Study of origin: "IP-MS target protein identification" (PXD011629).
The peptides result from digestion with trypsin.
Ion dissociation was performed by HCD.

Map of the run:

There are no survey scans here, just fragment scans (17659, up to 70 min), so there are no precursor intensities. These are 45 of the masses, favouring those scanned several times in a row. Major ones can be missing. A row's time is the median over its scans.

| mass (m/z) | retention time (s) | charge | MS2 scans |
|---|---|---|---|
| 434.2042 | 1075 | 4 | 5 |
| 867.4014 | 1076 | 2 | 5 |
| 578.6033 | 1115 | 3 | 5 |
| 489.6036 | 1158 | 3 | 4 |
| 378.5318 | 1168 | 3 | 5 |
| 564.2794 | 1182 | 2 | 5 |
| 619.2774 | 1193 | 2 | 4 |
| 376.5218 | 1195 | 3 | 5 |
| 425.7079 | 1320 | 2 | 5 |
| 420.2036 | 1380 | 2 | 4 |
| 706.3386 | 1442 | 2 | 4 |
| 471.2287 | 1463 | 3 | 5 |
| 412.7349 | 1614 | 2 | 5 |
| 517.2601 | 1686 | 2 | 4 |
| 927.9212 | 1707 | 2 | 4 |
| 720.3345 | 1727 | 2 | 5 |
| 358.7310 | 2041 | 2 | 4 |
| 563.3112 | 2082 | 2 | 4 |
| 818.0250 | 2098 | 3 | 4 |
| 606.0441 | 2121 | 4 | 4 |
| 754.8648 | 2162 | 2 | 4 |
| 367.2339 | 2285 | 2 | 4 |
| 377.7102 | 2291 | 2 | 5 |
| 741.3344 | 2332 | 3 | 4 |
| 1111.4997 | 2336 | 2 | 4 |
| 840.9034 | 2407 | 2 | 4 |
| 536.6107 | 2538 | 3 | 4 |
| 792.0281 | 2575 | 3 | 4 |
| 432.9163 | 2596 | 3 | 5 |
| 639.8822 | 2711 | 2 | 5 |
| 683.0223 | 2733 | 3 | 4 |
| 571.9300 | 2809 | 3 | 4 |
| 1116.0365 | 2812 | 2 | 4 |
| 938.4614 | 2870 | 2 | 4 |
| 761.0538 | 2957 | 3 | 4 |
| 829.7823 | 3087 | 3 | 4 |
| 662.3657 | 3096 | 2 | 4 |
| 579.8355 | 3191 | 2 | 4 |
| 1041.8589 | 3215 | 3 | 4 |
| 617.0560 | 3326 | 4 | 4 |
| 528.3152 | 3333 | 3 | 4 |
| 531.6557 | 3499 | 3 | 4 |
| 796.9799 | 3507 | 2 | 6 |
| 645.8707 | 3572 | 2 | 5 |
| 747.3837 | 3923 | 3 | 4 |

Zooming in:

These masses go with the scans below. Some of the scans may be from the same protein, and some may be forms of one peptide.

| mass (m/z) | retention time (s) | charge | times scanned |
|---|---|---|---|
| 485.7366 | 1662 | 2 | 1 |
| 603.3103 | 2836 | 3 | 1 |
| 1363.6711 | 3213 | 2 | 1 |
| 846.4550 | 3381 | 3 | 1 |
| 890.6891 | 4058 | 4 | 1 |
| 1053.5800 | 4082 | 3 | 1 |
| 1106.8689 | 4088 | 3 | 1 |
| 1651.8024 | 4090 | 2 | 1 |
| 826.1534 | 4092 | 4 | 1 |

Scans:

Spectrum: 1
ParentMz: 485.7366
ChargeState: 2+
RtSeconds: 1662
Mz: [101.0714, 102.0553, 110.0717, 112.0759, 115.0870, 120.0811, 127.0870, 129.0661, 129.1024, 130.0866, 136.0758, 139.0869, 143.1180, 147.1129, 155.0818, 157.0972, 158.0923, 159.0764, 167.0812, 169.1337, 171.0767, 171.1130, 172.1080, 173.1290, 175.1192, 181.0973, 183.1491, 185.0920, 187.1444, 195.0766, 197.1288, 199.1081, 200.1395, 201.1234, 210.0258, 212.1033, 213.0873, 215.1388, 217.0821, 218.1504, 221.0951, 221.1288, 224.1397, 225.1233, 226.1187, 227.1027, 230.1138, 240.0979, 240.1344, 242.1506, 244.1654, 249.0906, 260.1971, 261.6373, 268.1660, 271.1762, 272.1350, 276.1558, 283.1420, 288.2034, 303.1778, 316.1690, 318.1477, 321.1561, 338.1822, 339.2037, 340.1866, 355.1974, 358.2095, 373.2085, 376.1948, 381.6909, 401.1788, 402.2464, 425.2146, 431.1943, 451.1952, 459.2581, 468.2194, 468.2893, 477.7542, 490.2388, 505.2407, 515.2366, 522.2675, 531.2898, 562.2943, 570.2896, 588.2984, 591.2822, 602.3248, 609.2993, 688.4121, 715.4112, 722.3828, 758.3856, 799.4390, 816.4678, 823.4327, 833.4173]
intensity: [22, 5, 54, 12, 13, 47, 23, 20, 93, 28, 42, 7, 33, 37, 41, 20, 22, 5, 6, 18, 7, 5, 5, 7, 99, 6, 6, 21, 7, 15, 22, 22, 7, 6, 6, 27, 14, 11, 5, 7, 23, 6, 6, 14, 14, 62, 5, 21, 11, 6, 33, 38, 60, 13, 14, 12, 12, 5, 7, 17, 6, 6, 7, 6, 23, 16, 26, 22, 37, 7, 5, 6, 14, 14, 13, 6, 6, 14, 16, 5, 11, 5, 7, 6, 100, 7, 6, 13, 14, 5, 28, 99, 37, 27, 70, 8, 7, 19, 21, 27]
Suggested sequence: M(ox)TLSPSYR (confidence 0.99)
Annotation: 175.1192 is y1 | 338.1822 is y2 | 425.2146 is y3 | 522.2675 is y4 | 261.6373 is y4++ | 609.2993 is y5 | 722.3828 is y6 | 823.4327 is y7 | 249.0906 is b2 | 158.0923 is y1-NH3 | 321.1561 is y2-NH3 | 505.2407 is y4-NH3 | 185.0920 is b2-CH4SO | 431.1943 is b4-H2O | 221.0951 is a2 | 136.0758 is Y immonium

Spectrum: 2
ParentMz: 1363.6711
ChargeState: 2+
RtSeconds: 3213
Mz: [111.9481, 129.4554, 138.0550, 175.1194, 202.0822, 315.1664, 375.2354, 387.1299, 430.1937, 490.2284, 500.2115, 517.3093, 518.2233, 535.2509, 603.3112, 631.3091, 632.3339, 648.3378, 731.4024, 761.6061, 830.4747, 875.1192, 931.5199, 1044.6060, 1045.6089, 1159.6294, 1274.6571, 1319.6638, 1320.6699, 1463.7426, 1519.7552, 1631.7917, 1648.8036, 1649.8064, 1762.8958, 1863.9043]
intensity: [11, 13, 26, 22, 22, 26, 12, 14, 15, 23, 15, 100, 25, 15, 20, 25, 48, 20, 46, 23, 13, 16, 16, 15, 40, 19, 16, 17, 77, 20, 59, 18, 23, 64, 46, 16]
Suggested sequence: YGISNIDTTIEGTSDDLTVVDAASLR (confidence 0.99)
Annotation: 175.1194 is y1 | 375.2354 is y3 | 517.3093 is y5 | 632.3339 is y6 | 731.4024 is y7 | 830.4747 is y8 | 931.5199 is y9 | 1044.6060 is y10 | 1159.6294 is y11 | 1274.6571 is y12 | 1519.7552 is y15 | 1648.8036 is y16 | 535.2509 is b5 | 648.3378 is b6 | 1631.7917 is y16-NH3 | 518.2233 is b5-NH3 | 631.3091 is b6-NH3 | 202.0822 is internal SN | 315.1664 is internal ISN | 430.1937 is internal SNID

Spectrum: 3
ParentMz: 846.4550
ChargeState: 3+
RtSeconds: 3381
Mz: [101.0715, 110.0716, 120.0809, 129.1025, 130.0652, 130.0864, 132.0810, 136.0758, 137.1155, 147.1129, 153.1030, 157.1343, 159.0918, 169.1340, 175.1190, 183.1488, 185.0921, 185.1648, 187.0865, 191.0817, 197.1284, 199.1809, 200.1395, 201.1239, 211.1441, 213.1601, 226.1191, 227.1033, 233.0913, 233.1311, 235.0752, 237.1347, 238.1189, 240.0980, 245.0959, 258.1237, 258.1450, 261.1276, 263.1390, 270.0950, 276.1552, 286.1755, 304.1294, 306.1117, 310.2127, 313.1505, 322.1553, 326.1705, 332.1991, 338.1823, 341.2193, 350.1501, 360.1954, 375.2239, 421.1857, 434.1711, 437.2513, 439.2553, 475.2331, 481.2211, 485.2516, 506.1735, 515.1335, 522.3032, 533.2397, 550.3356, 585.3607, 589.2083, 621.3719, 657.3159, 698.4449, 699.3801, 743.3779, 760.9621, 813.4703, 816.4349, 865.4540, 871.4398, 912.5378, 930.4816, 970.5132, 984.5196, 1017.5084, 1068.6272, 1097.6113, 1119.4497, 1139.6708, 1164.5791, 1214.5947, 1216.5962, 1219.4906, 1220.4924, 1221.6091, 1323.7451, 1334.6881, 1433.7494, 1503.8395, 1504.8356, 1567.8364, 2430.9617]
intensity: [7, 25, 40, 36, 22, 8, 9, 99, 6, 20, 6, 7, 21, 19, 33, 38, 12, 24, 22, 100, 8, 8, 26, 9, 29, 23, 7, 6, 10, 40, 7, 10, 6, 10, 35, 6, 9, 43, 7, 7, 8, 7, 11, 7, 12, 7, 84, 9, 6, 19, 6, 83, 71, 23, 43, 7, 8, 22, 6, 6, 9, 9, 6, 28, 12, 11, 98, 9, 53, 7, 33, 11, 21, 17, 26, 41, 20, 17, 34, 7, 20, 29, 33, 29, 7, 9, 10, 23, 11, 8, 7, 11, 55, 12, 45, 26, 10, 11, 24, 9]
Suggested sequence: YWAITVHVPM(ox)PSAGVVDIPIVEK (confidence 0.99)
Annotation: 147.1129 is y1 | 276.1552 is y2 | 375.2239 is y3 | 585.3607 is y5 | 698.4449 is y6 | 813.4703 is y7 | 912.5378 is y8 | 1068.6272 is y10 | 1139.6708 is y11 | 1323.7451 is y13 | 1567.8364 is y15 | 350.1501 is b2 | 421.1857 is b3 | 871.4398 is b7 | 970.5132 is b8 | 1214.5947 is b10 | 129.1025 is y1-H2O | 130.0864 is y1-NH3 | 258.1450 is y2-H2O | 1503.8395 is y15-CH4SO | 1334.6881 is b12-CH4SO | 322.1553 is a2 | 286.1755 is internal AIT | 310.2127 is internal PIV | 313.1505 is internal PSAG | 326.1705 is internal DIP | 338.1823 is internal TVH | 437.2513 is internal TVHV | 439.2553 is internal DIPI | 481.2211 is internal HVPM(ox) | 110.0716 is H immonium | 136.0758 is Y immonium | 159.0918 is W immonium | 1504.8356 is y15-CH4SO M+1

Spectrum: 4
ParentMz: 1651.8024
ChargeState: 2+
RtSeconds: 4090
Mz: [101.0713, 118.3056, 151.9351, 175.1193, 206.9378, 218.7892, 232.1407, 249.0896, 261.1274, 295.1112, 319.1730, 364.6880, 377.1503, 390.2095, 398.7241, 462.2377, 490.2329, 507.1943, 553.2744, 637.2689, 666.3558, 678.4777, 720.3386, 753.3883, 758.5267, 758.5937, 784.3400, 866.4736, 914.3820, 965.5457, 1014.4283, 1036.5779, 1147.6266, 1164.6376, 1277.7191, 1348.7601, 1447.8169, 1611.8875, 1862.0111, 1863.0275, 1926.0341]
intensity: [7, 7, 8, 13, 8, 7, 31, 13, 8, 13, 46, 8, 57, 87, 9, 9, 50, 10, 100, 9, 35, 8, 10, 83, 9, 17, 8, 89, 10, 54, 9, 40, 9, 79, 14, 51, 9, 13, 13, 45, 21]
Suggested sequence: MTQIMFETFSC(cam)PAMYVSIQAVLSLYASGR isolated at M+1 (confidence 0.90)
Annotation: 175.1193 is y1 | 232.1407 is y2 | 319.1730 is y3 | 390.2095 is y4 | 553.2744 is y5 | 666.3558 is y6 | 753.3883 is y7 | 866.4736 is y8 | 965.5457 is y9 | 1036.5779 is y10 | 1164.6376 is y11 | 1277.7191 is y12 | 1926.0341 is y18 | 295.1112 is internal MY | 101.0713 is Q immonium

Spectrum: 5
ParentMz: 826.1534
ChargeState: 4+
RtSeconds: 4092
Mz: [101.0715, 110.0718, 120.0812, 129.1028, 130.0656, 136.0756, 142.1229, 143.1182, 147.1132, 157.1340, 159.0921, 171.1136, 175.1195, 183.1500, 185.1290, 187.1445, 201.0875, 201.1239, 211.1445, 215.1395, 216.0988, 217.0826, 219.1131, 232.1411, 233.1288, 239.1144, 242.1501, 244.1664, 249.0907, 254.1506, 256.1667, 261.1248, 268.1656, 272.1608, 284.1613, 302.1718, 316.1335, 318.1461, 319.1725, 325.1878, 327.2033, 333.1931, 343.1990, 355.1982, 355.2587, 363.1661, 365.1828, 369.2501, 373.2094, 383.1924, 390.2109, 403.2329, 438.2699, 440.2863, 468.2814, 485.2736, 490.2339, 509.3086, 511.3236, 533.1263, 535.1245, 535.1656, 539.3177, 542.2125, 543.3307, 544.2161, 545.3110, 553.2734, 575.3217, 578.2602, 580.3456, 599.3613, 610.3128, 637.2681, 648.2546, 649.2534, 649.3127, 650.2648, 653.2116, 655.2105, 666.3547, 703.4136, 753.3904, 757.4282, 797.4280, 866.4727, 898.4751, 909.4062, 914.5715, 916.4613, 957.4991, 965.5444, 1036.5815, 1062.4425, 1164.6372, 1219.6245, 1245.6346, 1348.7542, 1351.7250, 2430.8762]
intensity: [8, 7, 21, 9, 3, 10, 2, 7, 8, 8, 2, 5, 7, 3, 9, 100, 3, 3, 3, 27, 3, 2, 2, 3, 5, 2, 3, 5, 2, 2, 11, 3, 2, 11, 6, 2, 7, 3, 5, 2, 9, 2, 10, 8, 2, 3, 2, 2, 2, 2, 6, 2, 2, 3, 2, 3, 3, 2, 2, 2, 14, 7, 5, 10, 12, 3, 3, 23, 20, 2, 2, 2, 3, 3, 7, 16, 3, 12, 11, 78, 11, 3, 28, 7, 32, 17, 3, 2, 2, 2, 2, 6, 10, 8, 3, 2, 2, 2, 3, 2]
Suggested sequence: MTQIMFETFSC(cam)PAMYVSIQAVLSLYASGR (confidence 0.90)
Annotation: 175.1195 is y1 | 232.1411 is y2 | 319.1725 is y3 | 390.2109 is y4 | 553.2734 is y5 | 666.3547 is y6 | 753.3904 is y7 | 866.4727 is y8 | 965.5444 is y9 | 1036.5815 is y10 | 1164.6372 is y11 | 101.0715 is Q immonium | 120.0812 is F immonium | 136.0756 is Y immonium

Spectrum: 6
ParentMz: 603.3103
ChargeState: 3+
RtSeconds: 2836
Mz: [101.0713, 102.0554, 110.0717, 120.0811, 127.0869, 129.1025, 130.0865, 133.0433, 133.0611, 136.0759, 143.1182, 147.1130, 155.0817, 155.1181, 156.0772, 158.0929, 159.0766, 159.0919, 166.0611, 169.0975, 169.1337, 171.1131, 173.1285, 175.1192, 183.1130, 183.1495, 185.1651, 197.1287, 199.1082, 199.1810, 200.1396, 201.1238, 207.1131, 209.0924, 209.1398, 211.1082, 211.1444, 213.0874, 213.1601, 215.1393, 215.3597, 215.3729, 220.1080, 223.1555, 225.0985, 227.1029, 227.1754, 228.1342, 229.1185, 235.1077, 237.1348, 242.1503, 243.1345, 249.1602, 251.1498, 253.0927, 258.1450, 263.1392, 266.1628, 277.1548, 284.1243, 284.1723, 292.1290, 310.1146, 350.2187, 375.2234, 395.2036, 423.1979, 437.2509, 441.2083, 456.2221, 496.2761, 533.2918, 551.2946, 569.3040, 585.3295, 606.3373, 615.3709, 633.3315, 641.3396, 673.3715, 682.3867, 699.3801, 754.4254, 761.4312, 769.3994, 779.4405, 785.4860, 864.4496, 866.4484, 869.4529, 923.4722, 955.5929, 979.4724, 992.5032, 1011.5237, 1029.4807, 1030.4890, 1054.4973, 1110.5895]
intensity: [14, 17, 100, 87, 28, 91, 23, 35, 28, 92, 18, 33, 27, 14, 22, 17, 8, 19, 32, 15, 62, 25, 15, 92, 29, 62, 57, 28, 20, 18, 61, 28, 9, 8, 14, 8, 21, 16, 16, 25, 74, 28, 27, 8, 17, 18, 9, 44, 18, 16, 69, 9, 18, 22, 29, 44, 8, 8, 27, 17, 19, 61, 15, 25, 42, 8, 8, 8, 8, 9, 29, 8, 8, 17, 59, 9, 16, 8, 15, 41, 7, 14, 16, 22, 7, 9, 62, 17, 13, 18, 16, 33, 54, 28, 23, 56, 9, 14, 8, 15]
Suggested sequence: VHLSFGLDC(cam)PILGDHK (confidence 0.99)
Annotation: 147.1130 is y1 | 284.1723 is y2 | 456.2221 is y4 | 569.3040 is y5 | 682.3867 is y6 | 779.4405 is y7 | 1054.4973 is y9 | 237.1348 is b2 | 350.2187 is b3 | 437.2509 is b4 | 641.3396 is b6 | 754.4254 is b7 | 869.4529 is b8 | 1029.4807 is b9 | 129.1025 is y1-H2O | 130.0865 is y1-NH3 | 266.1628 is y2-H2O | 551.2946 is y5-H2O | 761.4312 is y7-H2O | 209.1398 is a2 | 292.1290 is internal SFG | 310.1146 is internal GDH | 423.1979 is internal LGDH | 496.2761 is internal PILGD | 633.3315 is internal PILGDH | 110.0717 is H immonium | 120.0811 is F immonium | 133.0433 is C(cam) immonium

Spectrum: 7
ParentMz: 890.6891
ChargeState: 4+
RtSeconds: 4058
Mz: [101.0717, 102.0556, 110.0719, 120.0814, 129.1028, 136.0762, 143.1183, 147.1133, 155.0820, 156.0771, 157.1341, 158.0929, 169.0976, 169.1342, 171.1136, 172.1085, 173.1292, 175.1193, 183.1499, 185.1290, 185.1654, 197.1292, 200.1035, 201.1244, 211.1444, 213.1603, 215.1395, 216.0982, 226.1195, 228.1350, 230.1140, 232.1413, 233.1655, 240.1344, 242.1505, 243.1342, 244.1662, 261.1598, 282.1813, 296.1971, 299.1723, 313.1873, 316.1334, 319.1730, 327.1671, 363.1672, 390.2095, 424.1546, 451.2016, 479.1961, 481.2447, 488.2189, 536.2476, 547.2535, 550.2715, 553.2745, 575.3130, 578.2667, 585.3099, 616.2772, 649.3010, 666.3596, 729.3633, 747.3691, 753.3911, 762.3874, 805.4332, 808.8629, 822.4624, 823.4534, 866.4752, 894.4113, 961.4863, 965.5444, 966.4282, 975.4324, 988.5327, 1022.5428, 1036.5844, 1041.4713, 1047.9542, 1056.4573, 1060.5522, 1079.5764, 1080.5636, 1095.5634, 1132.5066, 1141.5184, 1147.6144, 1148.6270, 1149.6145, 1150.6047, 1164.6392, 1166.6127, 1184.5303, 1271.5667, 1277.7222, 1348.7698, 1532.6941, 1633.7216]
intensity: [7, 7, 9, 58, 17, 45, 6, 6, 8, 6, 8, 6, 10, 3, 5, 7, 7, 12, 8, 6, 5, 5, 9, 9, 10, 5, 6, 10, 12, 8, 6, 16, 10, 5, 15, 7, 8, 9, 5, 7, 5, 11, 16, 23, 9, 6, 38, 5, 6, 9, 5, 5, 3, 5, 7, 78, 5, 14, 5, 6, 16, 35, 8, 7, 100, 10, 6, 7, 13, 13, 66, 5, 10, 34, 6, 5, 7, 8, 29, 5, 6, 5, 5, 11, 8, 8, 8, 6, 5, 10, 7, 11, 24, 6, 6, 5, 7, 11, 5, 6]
Suggested sequence: EKMTQIMFETFSC(cam)PAMYVSIQAVLSLYASGR isolated at M+1 (confidence 0.90)
Annotation: 175.1193 is y1 | 232.1413 is y2 | 319.1730 is y3 | 390.2095 is y4 | 553.2745 is y5 | 666.3596 is y6 | 753.3911 is y7 | 866.4752 is y8 | 965.5444 is y9 | 1036.5844 is y10 | 1164.6392 is y11 | 1277.7222 is y12 | 1633.7216 is b13 | 158.0929 is y1-NH3 | 536.2476 is y5-NH3 | 1147.6144 is y11-NH3 | 805.4332 is y15-NH3++ | 240.1344 is b2-H2O | 1132.5066 is b19-H2O++ | 102.0556 is a1 | 143.1183 is internal AV-CO | 169.0976 is internal PA | 171.1136 is internal AV | 172.1085 is internal QA-CO | 173.1292 is internal SI-CO | 185.1654 is internal VL-CO | 200.1035 is internal QA | 201.1244 is internal SI | 213.1603 is internal VL | 216.0982 is internal ASG | 230.1140 is internal TQ | 242.1505 is internal QI | 299.1723 is internal QAV | 313.1873 is internal IQA | 649.3010 is internal PAMYVS | 101.0717 is Q immonium | 120.0814 is F immonium | 136.0762 is Y immonium | 1148.6270 is y11-NH3 M+1

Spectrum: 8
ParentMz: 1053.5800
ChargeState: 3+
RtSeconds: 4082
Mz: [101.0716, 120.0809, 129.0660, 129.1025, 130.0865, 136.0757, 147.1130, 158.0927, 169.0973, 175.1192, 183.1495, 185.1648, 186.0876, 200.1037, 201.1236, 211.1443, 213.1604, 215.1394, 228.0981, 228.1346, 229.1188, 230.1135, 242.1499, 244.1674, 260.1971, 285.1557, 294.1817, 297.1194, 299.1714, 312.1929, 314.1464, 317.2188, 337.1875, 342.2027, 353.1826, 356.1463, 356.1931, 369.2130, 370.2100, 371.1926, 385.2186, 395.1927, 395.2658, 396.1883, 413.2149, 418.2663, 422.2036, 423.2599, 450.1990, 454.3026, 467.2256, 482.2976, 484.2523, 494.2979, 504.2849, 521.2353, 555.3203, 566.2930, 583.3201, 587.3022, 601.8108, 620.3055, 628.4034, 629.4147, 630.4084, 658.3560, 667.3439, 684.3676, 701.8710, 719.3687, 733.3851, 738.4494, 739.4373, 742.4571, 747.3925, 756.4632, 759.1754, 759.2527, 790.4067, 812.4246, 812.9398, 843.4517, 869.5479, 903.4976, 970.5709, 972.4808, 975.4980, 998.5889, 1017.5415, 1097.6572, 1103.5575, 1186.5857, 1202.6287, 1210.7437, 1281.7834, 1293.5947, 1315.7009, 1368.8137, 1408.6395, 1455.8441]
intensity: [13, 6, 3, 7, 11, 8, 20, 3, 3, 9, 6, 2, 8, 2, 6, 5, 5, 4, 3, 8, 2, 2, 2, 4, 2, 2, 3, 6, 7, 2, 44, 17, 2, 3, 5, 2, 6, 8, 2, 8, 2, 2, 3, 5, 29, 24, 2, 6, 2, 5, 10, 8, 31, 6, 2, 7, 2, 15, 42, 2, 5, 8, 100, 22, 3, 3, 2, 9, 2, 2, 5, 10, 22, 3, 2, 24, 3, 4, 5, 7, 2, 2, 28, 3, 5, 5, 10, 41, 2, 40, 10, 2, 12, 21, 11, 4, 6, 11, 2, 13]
Suggested sequence: NAQVAVTQYQVLSSTLSSALVELQPITGIK (confidence 0.99)
Annotation: 147.1130 is y1 | 260.1971 is y2 | 317.2188 is y3 | 418.2663 is y4 | 628.4034 is y6 | 756.4632 is y7 | 869.5479 is y8 | 998.5889 is y9 | 1097.6572 is y10 | 1210.7437 is y11 | 1281.7834 is y12 | 1368.8137 is y13 | 1455.8441 is y14 | 186.0876 is b2 | 314.1464 is b3 | 413.2149 is b4 | 484.2523 is b5 | 583.3201 is b6 | 684.3676 is b7 | 812.4246 is b8 | 975.4980 is b9 | 1103.5575 is b10 | 1202.6287 is b11 | 1315.7009 is b12 | 129.1025 is y1-H2O | 130.0865 is y1-NH3 | 201.1236 is y4-NH3++ | 738.4494 is y7-H2O | 739.4373 is y7-NH3 | 297.1194 is b3-NH3 | 396.1883 is b4-NH3 | 467.2256 is b5-NH3 | 566.2930 is b6-NH3 | 667.3439 is b7-NH3 | 158.0927 is a2 | 385.2186 is a4 | 183.1495 is internal PI-CO | 185.1648 is internal VL-CO | 200.1037 is internal AQ | 211.1443 is internal PI | 213.1604 is internal VL | 215.1394 is internal TL | 228.1346 is internal QV | 229.1188 is internal VE | 230.1135 is internal TQ | 242.1499 is internal LQ | 294.1817 is internal PIT-H2O | 299.1714 is internal AQV | 312.1929 is internal PIT | 342.2027 is internal LVE | 353.1826 is internal ELQ-H2O | 369.2130 is internal PITG | 370.2100 is internal AQVA | 371.1926 is internal ELQ | 482.2976 is internal PITGI | 504.2849 is internal YQVL | 521.2353 is internal TQYQ | 101.0716 is Q immonium | 136.0757 is Y immonium

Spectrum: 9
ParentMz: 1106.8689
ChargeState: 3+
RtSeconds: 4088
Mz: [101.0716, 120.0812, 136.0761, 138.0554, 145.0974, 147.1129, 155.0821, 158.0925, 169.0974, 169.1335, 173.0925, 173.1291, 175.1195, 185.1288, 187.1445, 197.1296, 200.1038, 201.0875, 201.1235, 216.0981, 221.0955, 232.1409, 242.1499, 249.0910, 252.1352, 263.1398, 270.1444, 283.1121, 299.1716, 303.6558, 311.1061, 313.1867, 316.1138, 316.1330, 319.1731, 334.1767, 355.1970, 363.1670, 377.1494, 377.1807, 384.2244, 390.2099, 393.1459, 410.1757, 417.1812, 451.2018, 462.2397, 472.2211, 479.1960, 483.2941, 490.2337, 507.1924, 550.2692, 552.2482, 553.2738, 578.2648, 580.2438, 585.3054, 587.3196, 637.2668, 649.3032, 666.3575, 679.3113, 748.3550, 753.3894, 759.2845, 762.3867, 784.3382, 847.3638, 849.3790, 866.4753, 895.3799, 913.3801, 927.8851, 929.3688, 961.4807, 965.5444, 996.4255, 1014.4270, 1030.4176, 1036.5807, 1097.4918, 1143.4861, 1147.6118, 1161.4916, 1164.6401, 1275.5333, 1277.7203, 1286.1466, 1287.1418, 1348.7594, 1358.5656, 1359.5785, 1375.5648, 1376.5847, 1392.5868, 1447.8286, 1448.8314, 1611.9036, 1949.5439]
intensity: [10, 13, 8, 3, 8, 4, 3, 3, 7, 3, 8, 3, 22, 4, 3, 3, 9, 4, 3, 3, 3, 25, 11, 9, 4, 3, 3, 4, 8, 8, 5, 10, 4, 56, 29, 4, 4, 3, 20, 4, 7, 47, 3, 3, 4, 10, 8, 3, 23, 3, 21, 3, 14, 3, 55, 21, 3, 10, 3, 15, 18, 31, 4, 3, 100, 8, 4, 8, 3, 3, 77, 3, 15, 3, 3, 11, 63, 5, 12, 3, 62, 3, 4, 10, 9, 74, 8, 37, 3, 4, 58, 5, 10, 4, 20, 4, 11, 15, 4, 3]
Suggested sequence: M(ox)TQIMFETFSC(cam)PAMYVSIQAVLSLYASGR isolated at M+1 (confidence 0.90)
Annotation: 175.1195 is y1 | 232.1409 is y2 | 319.1731 is y3 | 390.2099 is y4 | 553.2738 is y5 | 666.3575 is y6 | 753.3894 is y7 | 866.4753 is y8 | 965.5444 is y9 | 1036.5807 is y10 | 1164.6401 is y11 | 1277.7203 is y12 | 249.0910 is b2 | 377.1494 is b3 | 490.2337 is b4 | 158.0925 is y1-NH3 | 1147.6118 is y11-NH3 | 472.2211 is b4-H2O | 221.0955 is a2 | 462.2397 is a4 | 169.0974 is internal PA | 173.1291 is internal SI-CO | 200.1038 is internal QA | 201.1235 is internal SI | 216.0981 is internal ASG | 242.1499 is internal QI | 263.1398 is internal YV | 299.1716 is internal QAV | 313.1867 is internal IQA | 649.3032 is internal PAMYVS | 101.0716 is Q immonium | 120.0812 is F immonium | 136.0761 is Y immonium

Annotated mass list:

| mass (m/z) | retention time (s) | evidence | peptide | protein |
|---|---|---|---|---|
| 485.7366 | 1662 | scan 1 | M(ox)TLSPSYR | RPUSD4 |
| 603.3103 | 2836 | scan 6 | VHLSFGLDC(cam)PILGDHK | RPUSD4 |
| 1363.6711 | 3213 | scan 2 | YGISNIDTTIEGTSDDLTVVDAASLR | MFF |
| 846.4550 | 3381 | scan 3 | YWAITVHVPM(ox)PSAGVVDIPIVEK | RPUSD4 |
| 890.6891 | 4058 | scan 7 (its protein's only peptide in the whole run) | EKMTQIMFETFSC(cam)PAMYVSIQAVLSLYASGR isolated at M+1 | Actin-1 (B4FV86) (rests on one peptide) |
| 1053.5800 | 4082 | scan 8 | NAQVAVTQYQVLSSTLSSALVELQPITGIK | RPUSD4 |
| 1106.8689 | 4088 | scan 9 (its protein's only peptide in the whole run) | M(ox)TQIMFETFSC(cam)PAMYVSIQAVLSLYASGR isolated at M+1 | Actin-1 (B4FV86) (rests on one peptide) |
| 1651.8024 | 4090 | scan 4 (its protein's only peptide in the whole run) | MTQIMFETFSC(cam)PAMYVSIQAVLSLYASGR isolated at M+1 | Actin-1 (B4FV86) (rests on one peptide) |
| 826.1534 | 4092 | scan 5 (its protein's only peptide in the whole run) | MTQIMFETFSC(cam)PAMYVSIQAVLSLYASGR | Actin-1 (B4FV86) (rests on one peptide) |

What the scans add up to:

- Scans 1, 3, 6 and 8: 4 peptides of Pseudouridylate synthase RPUSD4, mitochondrial (RPUSD4, Q96CM3, Homo sapiens). These scans cover residues 185-207, 218-225, 239-268 and 273-288 of its 377 residues.
- Scans 4, 5, 7 and 9: 2 peptides of Actin-1 (B4FV86, Zea mays). These scans cover residues 118-148 of its 376 residues.